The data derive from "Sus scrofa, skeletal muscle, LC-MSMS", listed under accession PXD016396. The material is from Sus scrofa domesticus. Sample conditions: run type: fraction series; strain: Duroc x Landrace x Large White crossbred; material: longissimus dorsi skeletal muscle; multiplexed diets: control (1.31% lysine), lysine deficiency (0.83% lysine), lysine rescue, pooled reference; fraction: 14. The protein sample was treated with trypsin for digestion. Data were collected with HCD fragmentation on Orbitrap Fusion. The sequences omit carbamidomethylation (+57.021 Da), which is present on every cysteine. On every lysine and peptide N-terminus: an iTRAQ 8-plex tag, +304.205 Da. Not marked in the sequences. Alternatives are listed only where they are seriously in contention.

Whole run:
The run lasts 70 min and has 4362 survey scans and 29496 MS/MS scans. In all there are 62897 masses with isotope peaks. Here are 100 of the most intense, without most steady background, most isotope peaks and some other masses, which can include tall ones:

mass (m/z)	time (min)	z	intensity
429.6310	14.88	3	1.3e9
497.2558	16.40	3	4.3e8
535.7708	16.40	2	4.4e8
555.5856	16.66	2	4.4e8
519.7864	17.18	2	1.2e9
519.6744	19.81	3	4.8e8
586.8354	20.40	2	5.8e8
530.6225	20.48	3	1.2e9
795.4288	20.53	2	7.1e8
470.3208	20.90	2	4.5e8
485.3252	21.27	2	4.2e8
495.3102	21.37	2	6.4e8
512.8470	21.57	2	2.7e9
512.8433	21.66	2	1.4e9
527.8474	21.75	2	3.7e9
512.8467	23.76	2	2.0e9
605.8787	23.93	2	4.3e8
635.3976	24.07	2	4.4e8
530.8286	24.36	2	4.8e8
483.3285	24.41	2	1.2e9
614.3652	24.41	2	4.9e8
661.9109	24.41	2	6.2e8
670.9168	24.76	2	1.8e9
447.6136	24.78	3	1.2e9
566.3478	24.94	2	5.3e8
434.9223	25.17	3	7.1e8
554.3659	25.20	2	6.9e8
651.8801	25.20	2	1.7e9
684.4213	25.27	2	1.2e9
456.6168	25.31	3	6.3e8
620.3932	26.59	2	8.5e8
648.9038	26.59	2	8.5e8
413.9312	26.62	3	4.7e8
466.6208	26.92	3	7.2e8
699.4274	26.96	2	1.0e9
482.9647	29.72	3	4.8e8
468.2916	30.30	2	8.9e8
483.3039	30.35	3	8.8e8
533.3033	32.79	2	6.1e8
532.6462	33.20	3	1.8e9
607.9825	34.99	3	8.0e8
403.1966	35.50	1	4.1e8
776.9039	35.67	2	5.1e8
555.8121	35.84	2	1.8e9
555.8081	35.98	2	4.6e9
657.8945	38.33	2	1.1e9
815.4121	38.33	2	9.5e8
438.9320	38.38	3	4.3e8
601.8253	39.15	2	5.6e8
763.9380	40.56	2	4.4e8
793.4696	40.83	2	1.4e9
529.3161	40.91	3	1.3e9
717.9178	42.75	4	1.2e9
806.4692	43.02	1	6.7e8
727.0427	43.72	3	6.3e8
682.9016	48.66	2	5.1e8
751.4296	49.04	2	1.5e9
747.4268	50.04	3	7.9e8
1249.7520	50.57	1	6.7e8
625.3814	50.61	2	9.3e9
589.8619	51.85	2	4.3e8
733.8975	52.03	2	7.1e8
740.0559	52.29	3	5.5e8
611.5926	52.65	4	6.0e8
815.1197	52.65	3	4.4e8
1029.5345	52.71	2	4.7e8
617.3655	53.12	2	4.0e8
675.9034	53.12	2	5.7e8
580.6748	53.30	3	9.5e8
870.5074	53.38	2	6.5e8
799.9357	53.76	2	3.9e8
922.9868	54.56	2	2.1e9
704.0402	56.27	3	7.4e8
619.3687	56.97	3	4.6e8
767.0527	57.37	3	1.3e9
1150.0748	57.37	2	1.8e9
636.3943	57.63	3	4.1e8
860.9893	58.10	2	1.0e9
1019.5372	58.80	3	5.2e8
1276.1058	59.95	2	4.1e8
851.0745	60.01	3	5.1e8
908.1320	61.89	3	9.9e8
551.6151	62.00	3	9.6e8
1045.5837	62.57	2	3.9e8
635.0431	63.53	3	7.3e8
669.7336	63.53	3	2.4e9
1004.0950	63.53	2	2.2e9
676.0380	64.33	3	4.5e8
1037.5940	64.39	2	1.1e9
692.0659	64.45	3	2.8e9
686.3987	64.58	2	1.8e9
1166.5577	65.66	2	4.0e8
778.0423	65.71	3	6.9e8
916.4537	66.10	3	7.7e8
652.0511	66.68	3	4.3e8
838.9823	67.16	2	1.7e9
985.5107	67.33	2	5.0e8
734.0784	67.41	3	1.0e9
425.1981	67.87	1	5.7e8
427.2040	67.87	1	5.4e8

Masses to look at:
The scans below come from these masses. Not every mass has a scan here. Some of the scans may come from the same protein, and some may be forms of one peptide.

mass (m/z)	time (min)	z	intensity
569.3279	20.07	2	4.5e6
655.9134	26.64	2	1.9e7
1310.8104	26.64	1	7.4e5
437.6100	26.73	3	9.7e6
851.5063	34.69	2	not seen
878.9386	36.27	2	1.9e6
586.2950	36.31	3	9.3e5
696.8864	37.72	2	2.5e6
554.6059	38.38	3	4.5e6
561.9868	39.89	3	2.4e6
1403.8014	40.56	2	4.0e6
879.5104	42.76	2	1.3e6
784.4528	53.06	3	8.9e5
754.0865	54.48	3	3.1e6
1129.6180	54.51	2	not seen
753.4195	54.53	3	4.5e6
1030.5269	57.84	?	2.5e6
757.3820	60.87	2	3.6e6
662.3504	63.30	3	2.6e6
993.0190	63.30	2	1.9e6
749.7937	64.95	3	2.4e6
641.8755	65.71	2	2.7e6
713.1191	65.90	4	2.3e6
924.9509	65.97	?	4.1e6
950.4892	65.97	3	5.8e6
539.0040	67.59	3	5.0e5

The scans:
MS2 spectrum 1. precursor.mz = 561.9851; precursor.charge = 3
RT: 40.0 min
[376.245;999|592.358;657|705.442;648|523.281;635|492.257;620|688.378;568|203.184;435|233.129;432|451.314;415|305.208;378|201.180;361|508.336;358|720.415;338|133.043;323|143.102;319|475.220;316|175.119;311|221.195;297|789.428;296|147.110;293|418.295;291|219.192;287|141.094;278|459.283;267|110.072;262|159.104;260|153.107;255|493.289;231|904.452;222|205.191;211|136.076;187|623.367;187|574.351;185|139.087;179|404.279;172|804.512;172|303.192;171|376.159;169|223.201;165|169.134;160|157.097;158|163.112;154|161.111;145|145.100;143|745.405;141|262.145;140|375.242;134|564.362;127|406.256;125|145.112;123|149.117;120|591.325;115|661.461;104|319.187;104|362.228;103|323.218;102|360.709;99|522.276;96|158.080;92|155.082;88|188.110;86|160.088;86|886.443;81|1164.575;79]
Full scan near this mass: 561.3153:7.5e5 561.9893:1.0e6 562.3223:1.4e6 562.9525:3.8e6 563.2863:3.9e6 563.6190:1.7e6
Peak annotations: none made
Likeliest peptide: no reliable match

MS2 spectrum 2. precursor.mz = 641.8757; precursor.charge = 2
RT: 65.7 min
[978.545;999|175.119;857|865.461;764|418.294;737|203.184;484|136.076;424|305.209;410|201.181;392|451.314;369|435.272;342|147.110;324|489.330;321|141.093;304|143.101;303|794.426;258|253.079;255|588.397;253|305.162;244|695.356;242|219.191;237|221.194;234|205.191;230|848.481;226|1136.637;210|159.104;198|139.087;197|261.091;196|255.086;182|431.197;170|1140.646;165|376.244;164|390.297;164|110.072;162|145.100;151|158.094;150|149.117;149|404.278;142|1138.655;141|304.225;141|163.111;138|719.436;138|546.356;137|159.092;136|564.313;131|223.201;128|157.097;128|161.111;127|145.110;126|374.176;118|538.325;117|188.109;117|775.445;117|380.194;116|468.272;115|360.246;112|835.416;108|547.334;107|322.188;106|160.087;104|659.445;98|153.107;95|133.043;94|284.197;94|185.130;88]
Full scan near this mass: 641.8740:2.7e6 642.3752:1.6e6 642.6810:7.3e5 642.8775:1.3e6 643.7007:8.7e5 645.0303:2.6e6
Peak annotations:
- y1, 175.12
- y2, 322.19
- y3, 435.27
- y4, 564.31
- y5, 695.36
- y6, 794.43
- y7, 865.46
- b1, 418.29
- b2, 489.33
- b3, 588.40
- b4, 719.44
- b5, 848.48
- y1-17, 158.09
- y2-17, 305.16
- a1, 390.30
- internal MEL, 374.18
- internal AVME, 431.20
Likeliest peptide: IAVMELFR
Confidence: secure
Competing matches: none in contention

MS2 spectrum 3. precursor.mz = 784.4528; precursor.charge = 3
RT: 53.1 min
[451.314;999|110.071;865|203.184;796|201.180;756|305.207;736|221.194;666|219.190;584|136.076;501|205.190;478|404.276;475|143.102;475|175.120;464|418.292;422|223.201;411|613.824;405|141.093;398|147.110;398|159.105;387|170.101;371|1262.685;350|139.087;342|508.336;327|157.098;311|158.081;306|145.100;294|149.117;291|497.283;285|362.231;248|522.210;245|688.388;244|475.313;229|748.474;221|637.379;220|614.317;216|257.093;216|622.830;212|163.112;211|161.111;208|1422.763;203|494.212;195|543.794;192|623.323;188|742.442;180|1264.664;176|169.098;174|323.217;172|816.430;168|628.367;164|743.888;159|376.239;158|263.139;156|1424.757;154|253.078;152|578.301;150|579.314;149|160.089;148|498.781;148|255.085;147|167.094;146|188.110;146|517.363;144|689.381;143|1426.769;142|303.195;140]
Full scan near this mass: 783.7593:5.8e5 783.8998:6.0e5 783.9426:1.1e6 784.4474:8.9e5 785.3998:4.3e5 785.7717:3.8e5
Peak annotations: none made
Likeliest peptide: no peptide assigned

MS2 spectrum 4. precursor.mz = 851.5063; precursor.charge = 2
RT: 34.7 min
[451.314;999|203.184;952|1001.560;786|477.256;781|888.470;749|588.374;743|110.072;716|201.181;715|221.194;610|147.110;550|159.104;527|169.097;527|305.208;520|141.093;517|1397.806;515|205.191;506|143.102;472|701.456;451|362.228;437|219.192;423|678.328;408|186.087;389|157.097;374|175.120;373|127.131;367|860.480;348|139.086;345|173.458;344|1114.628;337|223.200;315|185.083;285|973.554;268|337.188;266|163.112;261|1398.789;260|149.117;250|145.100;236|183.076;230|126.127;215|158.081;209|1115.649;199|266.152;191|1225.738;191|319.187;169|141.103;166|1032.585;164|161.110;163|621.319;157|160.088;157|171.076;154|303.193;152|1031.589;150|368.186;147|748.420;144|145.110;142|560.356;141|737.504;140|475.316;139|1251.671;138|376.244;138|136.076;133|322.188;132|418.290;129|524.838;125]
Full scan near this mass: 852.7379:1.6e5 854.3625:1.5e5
Peak annotations:
- y1, 451.31
- y2, 588.37
- y3, 701.46
- y9, 1225.74
- b1, 362.23
- b2, 477.26
- b4, 621.32
- b5, 678.33
- b7, 888.47
- b8, 1001.56
- b9, 1114.63
- b10, 1251.67
- a8, 973.55
- immonium H, 110.07
- intact tag, 305.21
Likeliest peptide: GDSGGPLIIHK
Confidence: secure
Competing matches: none in contention

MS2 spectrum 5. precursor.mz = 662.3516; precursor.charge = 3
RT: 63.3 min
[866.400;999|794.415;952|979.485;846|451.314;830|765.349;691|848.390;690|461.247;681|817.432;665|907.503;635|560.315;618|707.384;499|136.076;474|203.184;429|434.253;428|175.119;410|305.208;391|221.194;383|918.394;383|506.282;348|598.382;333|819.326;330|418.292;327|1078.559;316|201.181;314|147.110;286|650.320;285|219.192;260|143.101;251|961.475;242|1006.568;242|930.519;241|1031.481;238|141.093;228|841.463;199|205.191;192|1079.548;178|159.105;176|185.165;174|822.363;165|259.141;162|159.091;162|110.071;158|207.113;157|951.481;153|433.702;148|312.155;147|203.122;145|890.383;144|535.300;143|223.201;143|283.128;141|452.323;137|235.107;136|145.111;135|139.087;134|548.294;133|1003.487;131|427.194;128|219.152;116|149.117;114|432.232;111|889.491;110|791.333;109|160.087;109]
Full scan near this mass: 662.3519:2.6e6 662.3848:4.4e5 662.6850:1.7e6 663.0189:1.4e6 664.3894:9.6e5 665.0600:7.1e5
Peak annotations:
- y1, 175.12
- y4, 461.25
- y5, 560.32
- y6, 707.38
- y7, 794.42
- y8, 907.50
- y9, 1006.57
- b1, 434.25
- b2, 535.30
- b3, 650.32
- b4, 765.35
- b5, 866.40
- b6, 979.49
- b7, 1078.56
- y2-17, 259.14
- y8-18, 889.49
- b5-18, 848.39
- b6-18, 961.48
- internal SF-28, 207.11
- internal SF, 235.11
Likeliest peptide: ETDDTLVLSFVGQTR
Confidence: secure
Competing matches: none in contention

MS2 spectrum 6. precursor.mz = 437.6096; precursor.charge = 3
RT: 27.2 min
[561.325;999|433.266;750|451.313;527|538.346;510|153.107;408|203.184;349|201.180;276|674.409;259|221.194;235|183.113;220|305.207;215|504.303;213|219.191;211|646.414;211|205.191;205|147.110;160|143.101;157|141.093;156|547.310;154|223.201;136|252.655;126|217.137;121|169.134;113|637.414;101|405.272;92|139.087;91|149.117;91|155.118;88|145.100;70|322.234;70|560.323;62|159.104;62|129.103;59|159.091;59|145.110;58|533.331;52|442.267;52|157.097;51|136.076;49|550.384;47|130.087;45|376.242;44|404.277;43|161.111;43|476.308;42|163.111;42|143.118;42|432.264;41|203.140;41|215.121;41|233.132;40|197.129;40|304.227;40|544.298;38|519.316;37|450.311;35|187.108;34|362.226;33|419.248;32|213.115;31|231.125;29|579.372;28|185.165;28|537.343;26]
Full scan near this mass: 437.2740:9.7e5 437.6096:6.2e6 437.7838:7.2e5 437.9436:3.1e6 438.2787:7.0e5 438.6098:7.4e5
Peak annotations:
- y1, 451.31
- y2, 538.35
- y3, 637.41
- b1, 433.27
- b2, 504.30
- b3, 561.33
- b4, 674.41
- b3-17, 544.30
- a1, 405.27
- a2, 476.31
- a3, 533.33
- a4, 646.41
- internal VS, 187.11
Likeliest peptide: QAGLVSK
Confidence: probable
Competing matches: none in contention

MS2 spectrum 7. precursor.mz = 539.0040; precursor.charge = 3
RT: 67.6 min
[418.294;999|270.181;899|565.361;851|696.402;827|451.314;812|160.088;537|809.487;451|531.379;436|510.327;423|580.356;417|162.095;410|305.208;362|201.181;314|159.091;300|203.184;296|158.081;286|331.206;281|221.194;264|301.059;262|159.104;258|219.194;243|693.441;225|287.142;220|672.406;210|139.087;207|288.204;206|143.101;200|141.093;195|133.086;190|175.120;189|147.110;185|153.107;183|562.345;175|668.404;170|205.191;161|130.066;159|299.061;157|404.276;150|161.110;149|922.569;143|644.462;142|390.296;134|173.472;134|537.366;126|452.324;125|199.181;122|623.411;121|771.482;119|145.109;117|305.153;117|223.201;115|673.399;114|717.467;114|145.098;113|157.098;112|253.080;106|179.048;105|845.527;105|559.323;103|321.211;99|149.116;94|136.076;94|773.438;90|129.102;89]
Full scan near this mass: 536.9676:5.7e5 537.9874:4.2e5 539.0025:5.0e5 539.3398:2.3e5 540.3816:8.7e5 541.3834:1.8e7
Peak annotations:
- y1, 451.31
- y2, 580.36
- y3, 693.44
- b1, 418.29
- b2, 565.36
- b3, 696.40
- b4, 809.49
- b5, 922.57
- y2-18, 562.35
- a1, 390.30
- a2, 537.37
- a3, 668.40
- intact tag, 305.21
Likeliest peptide: LFMLLLEK
Confidence: secure
Competing matches: none in contention

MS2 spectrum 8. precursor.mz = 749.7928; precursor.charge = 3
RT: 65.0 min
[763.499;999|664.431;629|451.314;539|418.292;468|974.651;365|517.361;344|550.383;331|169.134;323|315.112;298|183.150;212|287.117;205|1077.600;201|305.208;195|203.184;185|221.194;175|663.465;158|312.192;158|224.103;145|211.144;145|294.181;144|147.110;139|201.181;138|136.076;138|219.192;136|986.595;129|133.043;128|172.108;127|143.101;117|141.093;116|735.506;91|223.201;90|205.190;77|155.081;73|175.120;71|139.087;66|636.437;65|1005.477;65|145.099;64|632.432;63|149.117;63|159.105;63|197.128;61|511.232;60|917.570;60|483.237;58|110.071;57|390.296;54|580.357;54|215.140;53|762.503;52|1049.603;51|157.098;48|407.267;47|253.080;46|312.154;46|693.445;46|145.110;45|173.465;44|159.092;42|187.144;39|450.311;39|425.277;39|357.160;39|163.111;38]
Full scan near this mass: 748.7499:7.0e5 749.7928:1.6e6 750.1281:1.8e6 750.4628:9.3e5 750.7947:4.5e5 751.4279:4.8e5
Peak annotations:
- y1, 451.31
- y2, 550.38
- y3, 663.47
- y6, 974.65
- b1, 418.29
- b2, 517.36
- b3, 664.43
- b4, 763.50
- b6, 917.57
- b7, 1077.60
- a1, 390.30
- a3, 636.44
- a4, 735.51
- a7, 1049.60
- internal PG, 155.08
- internal VP-28, 169.13
- internal PL-28, 183.15
- internal VP, 197.13
- internal PL, 211.14
- internal PVP, 294.18
- internal PLT, 312.19
- internal PGC, 315.11
- internal PGCPV, 511.23
- immonium C(cam), 133.04
Likeliest peptide: IVFVPGCPVPLTIVK
Confidence: secure
Competing matches: none in contention

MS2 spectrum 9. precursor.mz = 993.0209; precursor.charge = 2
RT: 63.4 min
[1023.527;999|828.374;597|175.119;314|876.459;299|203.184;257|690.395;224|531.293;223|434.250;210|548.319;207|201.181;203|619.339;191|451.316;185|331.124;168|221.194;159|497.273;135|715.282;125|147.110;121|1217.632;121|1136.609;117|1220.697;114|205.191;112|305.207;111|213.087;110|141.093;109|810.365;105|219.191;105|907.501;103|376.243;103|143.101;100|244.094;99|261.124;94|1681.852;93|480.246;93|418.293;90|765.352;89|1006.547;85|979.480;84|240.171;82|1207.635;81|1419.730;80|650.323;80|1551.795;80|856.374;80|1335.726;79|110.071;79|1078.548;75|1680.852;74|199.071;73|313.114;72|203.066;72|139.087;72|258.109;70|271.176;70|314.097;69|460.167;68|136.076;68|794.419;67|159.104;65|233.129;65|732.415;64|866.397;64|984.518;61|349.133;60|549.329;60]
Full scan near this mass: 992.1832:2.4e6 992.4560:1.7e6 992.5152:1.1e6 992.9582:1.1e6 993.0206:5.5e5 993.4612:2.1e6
The same neutral mass as scan 5, at another charge and at about the same time. Recurring here: that scan's b4, b5, b6, b7, y1, y7, y8 and y9.
Peak annotations:
- y1, 175.12
- y7, 794.42
- y8, 907.50
- y9, 1006.55
- y11, 1220.70
- y12, 1335.73
- y14, 1551.80
- b1, 434.25
- b3, 650.32
- b4, 765.35
- b5, 866.40
- b6, 979.48
- b7, 1078.55
- prec-17^2+, 984.52
Likeliest peptide: ETDDTLVLSFVGQTR
Confidence: secure
Competing matches: none in contention

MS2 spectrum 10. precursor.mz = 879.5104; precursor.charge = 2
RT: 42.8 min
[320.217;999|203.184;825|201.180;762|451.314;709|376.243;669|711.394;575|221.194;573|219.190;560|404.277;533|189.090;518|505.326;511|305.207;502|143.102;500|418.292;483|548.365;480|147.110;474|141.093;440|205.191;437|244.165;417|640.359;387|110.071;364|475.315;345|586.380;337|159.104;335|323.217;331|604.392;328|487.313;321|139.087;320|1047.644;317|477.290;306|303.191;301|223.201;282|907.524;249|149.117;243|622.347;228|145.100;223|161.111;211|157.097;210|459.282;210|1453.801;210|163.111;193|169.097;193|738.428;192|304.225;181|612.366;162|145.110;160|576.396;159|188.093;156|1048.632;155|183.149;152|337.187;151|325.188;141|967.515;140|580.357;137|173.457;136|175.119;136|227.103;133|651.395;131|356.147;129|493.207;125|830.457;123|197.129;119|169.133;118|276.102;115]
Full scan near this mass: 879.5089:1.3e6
Peak annotations:
- y1, 451.31
- y2, 580.36
- y3, 651.40
- y4, 738.43
- y7, 1047.64
- b1, 376.24
- b2, 477.29
- b3, 640.36
- b4, 711.39
- b6, 907.52
- b2-18, 459.28
- b3-18, 622.35
- a3, 612.37
Likeliest peptide: ATYAPVISAEK
Confidence: secure
Competing matches: none in contention

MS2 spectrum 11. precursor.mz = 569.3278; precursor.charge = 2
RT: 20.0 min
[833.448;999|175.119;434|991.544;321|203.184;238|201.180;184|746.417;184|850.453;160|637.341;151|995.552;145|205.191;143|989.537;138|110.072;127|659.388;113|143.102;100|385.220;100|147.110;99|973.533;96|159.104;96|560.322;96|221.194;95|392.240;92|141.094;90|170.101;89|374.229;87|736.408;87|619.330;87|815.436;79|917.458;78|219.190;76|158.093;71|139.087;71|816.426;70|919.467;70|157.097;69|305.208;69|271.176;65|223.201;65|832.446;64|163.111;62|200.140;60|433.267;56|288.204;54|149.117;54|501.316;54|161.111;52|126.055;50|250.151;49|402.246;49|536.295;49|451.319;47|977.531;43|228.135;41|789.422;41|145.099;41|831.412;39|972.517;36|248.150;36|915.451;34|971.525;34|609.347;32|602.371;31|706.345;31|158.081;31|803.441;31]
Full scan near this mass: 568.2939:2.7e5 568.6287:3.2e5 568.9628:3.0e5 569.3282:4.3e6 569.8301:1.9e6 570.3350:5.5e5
Peak annotations:
- y1, 175.12
- y2, 288.20
- y3, 402.25
- y4, 501.32
- y5, 602.37
- y6, 659.39
- y7, 746.42
- b1, 392.24
- b3, 536.30
- b4, 637.34
- b5, 736.41
- b6, 850.45
- y1-17, 158.09
- y2-17, 271.18
- y3-17, 385.22
- b4-18, 619.33
- b6-18, 832.45
- a4, 609.35
- prec-18^2+, 560.32
Likeliest peptide: SSGTVNIR
Confidence: secure
Competing matches: none in contention

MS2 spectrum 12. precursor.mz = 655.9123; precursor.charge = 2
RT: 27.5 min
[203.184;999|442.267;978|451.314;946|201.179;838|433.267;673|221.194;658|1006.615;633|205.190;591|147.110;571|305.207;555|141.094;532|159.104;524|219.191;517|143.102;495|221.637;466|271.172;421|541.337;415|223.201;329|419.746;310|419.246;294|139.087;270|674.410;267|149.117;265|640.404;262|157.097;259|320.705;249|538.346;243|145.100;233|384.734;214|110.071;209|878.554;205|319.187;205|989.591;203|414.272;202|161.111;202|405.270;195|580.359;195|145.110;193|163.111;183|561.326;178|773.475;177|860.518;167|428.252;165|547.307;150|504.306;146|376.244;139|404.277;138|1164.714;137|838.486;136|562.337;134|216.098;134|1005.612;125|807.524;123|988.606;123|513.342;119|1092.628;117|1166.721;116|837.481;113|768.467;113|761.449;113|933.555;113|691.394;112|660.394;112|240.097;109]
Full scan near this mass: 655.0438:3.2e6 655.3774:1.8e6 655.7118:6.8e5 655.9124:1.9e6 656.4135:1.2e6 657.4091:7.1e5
Same neutral mass as scan 6, in a different charge state and at about the same time. Recurring here: scan 6's b1, b2, b3, b4, y1 and y2.
Peak annotations:
- y1, 451.31
- y2, 538.35
- y5, 807.52
- y6, 878.55
- b1, 433.27
- b2, 504.31
- b3, 561.33
- b4, 674.41
- b5, 773.48
- b6, 860.52
- a1, 405.27
Likeliest peptide: QAGLVSK
Confidence: favoured
Competing matches: none in contention

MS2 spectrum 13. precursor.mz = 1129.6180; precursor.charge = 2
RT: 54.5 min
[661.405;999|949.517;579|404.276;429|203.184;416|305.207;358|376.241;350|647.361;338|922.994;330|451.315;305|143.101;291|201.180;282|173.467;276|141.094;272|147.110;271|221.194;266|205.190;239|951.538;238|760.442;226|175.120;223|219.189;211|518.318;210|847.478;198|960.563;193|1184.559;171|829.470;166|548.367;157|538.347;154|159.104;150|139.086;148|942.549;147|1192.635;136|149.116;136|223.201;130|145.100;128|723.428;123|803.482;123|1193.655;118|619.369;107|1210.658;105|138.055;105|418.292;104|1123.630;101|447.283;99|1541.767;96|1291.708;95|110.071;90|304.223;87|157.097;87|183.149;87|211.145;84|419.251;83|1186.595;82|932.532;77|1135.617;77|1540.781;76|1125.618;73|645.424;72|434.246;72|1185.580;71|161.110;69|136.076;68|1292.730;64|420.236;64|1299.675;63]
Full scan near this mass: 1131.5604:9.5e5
Peak annotations:
- y1, 451.32
- y2, 538.35
- y4, 723.43
- y6, 949.52
- y8, 1135.62
- b1, 404.28
- b2, 518.32
- b3, 647.36
- b4, 760.44
- b5, 847.48
- b6, 960.56
- b7, 1123.63
- b8, 1210.66
- b5-18, 829.47
- b6-18, 942.55
- b8-18, 1192.64
- b9-18, 1291.71
- a3, 619.37
- immonium Y, 136.08
Likeliest peptide: VNELSLYSVPEGQSK
Confidence: secure
Competing matches: none in contention

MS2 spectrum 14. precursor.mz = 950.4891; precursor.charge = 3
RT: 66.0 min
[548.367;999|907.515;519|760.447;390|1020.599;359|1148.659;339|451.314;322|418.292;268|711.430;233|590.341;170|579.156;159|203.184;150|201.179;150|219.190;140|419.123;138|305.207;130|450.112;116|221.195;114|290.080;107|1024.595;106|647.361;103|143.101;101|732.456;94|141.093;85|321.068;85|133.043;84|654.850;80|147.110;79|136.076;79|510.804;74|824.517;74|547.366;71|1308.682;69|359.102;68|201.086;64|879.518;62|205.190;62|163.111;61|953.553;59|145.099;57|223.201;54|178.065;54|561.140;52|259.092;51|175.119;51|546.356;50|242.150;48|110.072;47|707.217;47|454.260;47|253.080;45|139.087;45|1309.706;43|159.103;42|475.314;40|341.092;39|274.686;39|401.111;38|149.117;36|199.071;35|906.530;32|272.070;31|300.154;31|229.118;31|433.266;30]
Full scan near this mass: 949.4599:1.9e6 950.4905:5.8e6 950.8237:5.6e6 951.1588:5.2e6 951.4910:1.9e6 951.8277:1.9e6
Peak annotations:
- y1, 451.31
- y2, 548.37
- y2^2+, 274.69
- y3, 711.43
- y4, 824.52
- y5, 953.55
- y6, 1024.60
- b1, 418.29
- b2, 475.31
- b3, 590.34
- b4, 647.36
- b5, 760.45
- b6, 907.52
- b7, 1020.60
- b8, 1148.66
- b9, 1308.68
- a5, 732.46
- a6, 879.52
- internal AE, 201.09
- internal EV, 229.12
- internal LQ, 242.15
- internal EE, 259.09
- internal CE-18, 272.07
- internal CE, 290.08
- internal EVA, 300.15
- internal CC, 321.07
- internal CEE-18, 401.11
- internal CEE, 419.12
- internal CCE, 450.11
- immonium C(cam), 133.04
- immonium Y, 136.08
Likeliest peptide: LGDGLFLQCCEEVAELYPK
Confidence: secure
Competing matches: none in contention

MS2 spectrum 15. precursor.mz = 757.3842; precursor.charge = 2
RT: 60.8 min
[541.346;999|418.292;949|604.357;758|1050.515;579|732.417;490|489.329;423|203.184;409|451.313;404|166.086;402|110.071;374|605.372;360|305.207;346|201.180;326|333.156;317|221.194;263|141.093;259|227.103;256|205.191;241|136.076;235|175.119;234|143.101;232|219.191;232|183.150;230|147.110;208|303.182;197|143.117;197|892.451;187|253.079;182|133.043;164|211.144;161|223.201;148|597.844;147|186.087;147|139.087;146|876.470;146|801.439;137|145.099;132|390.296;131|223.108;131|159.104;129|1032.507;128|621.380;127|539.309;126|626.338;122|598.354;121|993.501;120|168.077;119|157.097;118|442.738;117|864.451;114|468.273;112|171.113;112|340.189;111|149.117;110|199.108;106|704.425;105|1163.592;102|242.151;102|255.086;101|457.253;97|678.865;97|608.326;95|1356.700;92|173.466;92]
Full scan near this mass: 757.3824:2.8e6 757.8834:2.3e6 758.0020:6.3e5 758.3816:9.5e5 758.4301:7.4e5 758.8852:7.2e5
Peak annotations:
- y1, 166.09
- y2, 223.11
- b1, 418.29
- b2, 489.33
- b3, 604.36
- b4, 732.42
- b5, 892.45
- b6, 993.50
- b7, 1050.52
- b8, 1163.59
- y3-18, 333.16
- b7-18, 1032.51
- a1, 390.30
- a4, 704.43
- a5, 864.45
- immonium C(cam), 133.04
Likeliest peptide: LADQCTGLQGF
Confidence: secure
Competing matches: none in contention

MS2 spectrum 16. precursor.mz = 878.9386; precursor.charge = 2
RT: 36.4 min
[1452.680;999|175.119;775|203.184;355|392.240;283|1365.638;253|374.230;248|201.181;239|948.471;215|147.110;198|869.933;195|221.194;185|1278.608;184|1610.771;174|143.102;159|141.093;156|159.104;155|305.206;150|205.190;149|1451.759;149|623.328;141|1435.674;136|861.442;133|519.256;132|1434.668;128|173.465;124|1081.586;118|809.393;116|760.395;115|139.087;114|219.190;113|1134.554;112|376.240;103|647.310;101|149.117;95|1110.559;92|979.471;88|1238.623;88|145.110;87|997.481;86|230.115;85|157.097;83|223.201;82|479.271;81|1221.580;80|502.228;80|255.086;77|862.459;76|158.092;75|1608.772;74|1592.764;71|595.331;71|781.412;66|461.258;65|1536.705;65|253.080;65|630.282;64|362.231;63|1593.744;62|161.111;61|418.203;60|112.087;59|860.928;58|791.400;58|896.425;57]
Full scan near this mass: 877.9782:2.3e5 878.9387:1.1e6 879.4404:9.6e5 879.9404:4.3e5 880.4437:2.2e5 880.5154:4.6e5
Peak annotations:
- y1, 175.12
- y3, 418.20
- y4, 519.26
- y5, 647.31
- y6, 760.40
- y7, 861.44
- y8, 948.47
- y9, 1134.55
- y10, 1221.58
- y11, 1278.61
- y12, 1365.64
- b1, 392.24
- b2, 479.27
- b4, 623.33
- b6, 896.43
- b7, 997.48
- b8, 1110.56
- b9, 1238.62
- y1-17, 158.09
- y4-17, 502.23
- y5-17, 630.28
- b2-18, 461.26
- b5-18, 791.40
- b7-18, 979.47
- a4, 595.33
- prec-18^2+, 869.93
- immonium R-17, 112.09
Likeliest peptide: SSGSWSTLQTQDR
Confidence: secure
Competing matches: none in contention

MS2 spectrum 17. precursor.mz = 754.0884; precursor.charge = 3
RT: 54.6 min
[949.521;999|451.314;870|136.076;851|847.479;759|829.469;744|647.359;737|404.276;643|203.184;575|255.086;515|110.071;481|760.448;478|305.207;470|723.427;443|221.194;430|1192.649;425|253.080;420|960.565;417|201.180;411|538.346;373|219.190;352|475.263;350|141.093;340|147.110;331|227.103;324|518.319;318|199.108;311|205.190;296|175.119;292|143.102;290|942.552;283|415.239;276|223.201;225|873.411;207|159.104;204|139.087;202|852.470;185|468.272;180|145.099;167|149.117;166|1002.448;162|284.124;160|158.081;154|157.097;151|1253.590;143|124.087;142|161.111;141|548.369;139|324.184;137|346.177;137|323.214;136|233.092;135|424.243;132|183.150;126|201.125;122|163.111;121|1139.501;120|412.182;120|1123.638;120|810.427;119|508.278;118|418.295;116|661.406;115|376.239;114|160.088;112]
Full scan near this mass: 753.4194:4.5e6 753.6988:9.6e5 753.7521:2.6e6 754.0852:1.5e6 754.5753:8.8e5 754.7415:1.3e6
Peak annotations:
- y1, 451.31
- y2, 538.35
- y4, 723.43
- y5, 852.47
- y6, 949.52
- y6^2+, 475.26
- b1, 404.28
- b2, 518.32
- b3, 647.36
- b4, 760.45
- b5, 847.48
- b6, 960.57
- b7, 1123.64
- b5-18, 829.47
- b6-18, 942.55
- b8-18, 1192.65
- internal PE-28, 199.11
- internal PE, 227.10
- internal PEG, 284.12
- internal PEGQ, 412.18
- immonium Y, 136.08
Likeliest peptide: VNELSLYSVPEGQSK as its M+2 isotope
Confidence: secure
Competing matches: none in contention

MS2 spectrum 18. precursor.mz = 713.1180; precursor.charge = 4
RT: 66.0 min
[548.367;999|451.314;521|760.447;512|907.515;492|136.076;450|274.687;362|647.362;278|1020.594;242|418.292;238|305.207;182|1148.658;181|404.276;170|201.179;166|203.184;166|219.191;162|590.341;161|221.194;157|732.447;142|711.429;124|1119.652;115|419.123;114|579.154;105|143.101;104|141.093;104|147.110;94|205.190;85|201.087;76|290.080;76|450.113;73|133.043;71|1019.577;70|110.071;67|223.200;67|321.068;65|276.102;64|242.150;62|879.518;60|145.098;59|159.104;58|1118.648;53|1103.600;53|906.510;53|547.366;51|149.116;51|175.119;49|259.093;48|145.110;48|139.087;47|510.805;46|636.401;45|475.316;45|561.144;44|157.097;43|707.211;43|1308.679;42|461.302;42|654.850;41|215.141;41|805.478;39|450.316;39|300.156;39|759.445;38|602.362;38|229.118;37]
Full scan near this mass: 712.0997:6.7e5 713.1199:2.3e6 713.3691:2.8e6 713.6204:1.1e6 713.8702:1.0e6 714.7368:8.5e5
Same neutral mass as scan 14, at another charge and at about the same time. Shared peaks include that scan's b6, b7, b8, b9, y1, y2, y2^2+ and y3.
Peak annotations:
- y1, 451.31
- y2, 548.37
- y2^2+, 274.69
- y3, 711.43
- b1, 418.29
- b2, 475.32
- b3, 590.34
- b4, 647.36
- b5, 760.45
- b6, 907.52
- b7, 1020.59
- b8, 1148.66
- b9, 1308.68
- a5, 732.45
- a6, 879.52
- internal AE, 201.09
- internal EV, 229.12
- internal LQ, 242.15
- internal CE, 290.08
- internal CC, 321.07
- internal CEE, 419.12
- immonium C(cam), 133.04
- immonium Y, 136.08
Likeliest peptide: LGDGLFLQCCEEVAELYPK
Confidence: secure
Competing matches: none in contention

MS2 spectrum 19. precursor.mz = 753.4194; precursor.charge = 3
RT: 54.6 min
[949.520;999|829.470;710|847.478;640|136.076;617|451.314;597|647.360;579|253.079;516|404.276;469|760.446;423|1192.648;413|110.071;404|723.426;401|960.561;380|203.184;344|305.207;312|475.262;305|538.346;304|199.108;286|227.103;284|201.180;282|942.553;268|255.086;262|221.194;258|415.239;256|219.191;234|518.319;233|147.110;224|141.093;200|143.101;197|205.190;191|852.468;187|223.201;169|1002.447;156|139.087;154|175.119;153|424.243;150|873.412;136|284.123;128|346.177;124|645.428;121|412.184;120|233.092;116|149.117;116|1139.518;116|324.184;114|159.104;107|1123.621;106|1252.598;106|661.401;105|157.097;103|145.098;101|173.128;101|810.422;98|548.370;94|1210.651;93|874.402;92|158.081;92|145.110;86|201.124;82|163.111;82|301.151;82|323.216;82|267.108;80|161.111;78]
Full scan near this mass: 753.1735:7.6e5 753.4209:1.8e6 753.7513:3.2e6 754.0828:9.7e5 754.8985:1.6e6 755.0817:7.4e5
The same neutral mass as scan 13, in a different charge state and at about the same time. The peaks in common include scan 13's b5, b6, b7, b8, y1, y2, y4 and y6.
Peak annotations:
- y1, 451.31
- y2, 538.35
- y4, 723.43
- y5, 852.47
- y6, 949.52
- y6^2+, 475.26
- b1, 404.28
- b2, 518.32
- b3, 647.36
- b4, 760.45
- b5, 847.48
- b6, 960.56
- b7, 1123.62
- b8, 1210.65
- b5-18, 829.47
- b6-18, 942.55
- b8-18, 1192.65
- internal PE-28, 199.11
- internal PE, 227.10
- internal PEG, 284.12
- immonium Y, 136.08
Likeliest peptide: VNELSLYSVPEGQSK
Confidence: secure
Competing matches: none in contention

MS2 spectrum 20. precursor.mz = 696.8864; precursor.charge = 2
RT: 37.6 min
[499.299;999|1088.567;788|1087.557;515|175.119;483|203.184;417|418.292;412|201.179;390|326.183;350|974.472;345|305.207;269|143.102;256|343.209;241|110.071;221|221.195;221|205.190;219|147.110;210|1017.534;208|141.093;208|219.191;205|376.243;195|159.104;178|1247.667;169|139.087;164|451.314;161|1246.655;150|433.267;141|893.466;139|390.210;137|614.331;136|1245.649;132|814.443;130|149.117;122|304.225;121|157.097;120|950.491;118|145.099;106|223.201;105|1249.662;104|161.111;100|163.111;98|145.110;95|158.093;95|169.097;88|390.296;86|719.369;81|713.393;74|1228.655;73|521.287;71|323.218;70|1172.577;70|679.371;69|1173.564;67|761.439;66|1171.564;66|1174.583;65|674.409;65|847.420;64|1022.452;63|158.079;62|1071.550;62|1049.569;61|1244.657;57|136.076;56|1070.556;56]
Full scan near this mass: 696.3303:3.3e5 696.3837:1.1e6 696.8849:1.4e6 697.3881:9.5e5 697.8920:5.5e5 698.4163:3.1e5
Peak annotations:
- y1, 175.12
- y4, 390.21
- y7, 719.37
- y8, 847.42
- y10, 1017.53
- b1, 376.24
- b2, 433.27
- b4, 674.41
- b5, 761.44
- y1-17, 158.09
- y6-18, 614.33
Likeliest peptide: AGLQSLEASGR
Confidence: probable
Competing matches: none in contention
Further peaks fit a co-eluting peptide: ICTVDGVPAR [z=2] - b3 679.37, y7 713.39, b5 893.47, b6 950.49

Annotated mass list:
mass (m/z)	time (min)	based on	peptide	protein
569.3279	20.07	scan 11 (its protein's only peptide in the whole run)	SSGTVNIR	TARS1 (rests on one peptide)
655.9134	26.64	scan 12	QAGLVSK (uncertain)	Enoyl-CoA hydratase, mitochondrial (A0A8D0VUG3), if the peptide is right
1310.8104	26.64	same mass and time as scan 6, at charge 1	QAGLVSK	Enoyl-CoA hydratase, mitochondrial (A0A8D0VUG3)
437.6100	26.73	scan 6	QAGLVSK	Enoyl-CoA hydratase, mitochondrial (A0A8D0VUG3)
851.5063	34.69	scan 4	GDSGGPLIIHK	CFB
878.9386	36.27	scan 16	SSGSWSTLQTQDR	CFB
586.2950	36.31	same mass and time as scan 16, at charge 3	SSGSWSTLQTQDR	CFB
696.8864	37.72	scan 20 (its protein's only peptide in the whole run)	AGLQSLEASGR	TOM1 (rests on one peptide)
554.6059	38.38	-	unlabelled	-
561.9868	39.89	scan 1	unlabelled	-
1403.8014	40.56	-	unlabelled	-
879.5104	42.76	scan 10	ATYAPVISAEK	TUBA1A (or a close relative)
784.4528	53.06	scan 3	unlabelled	-
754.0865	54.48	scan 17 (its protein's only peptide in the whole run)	VNELSLYSVPEGQSK as its M+2 isotope	APOO (rests on one peptide)
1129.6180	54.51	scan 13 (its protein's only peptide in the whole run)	VNELSLYSVPEGQSK	APOO (rests on one peptide)
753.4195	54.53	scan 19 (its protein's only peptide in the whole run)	VNELSLYSVPEGQSK	APOO (rests on one peptide)
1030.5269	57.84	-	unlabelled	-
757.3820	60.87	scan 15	LADQCTGLQGF	TUBA1A (or a close relative)
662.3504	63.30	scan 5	ETDDTLVLSFVGQTR	DNA damage-binding protein 1 (A0A8D0TXF6)
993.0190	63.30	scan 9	ETDDTLVLSFVGQTR	DNA damage-binding protein 1 (A0A8D0TXF6)
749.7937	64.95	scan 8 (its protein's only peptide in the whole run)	IVFVPGCPVPLTIVK	RARS1 (rests on one peptide)
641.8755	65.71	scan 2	IAVMELFR	DNA damage-binding protein 1 (A0A8D0TXF6)
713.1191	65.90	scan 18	LGDGLFLQCCEEVAELYPK	Isocitrate dehydrogenase [NAD] subunit, mitochondrial (A0A8D1CWA2)
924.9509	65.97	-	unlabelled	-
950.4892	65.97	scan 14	LGDGLFLQCCEEVAELYPK	Isocitrate dehydrogenase [NAD] subunit, mitochondrial (A0A8D1CWA2)
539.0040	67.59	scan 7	LFMLLLEK	DNA damage-binding protein 1 (A0A8D0TXF6)

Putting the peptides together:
- Scans 2, 5, 7 and 9: 3 peptides of DNA damage-binding protein 1 (A0A8D0TXF6). These scans cover residues 214-221, 433-440 and 573-587 of its 1293 residues.
- Scans 4 and 16: 2 peptides of Complement factor B (CFB, Q03710). These scans cover residues 78-90 and 701-711 of its 765 residues.
- Scans 10 and 15: 2 peptides of Tubulin alpha-1A chain (TUBA1A, P02550). These scans cover residues 125-135 and 270-280 of its 451 residues. Each could also come from a close relative.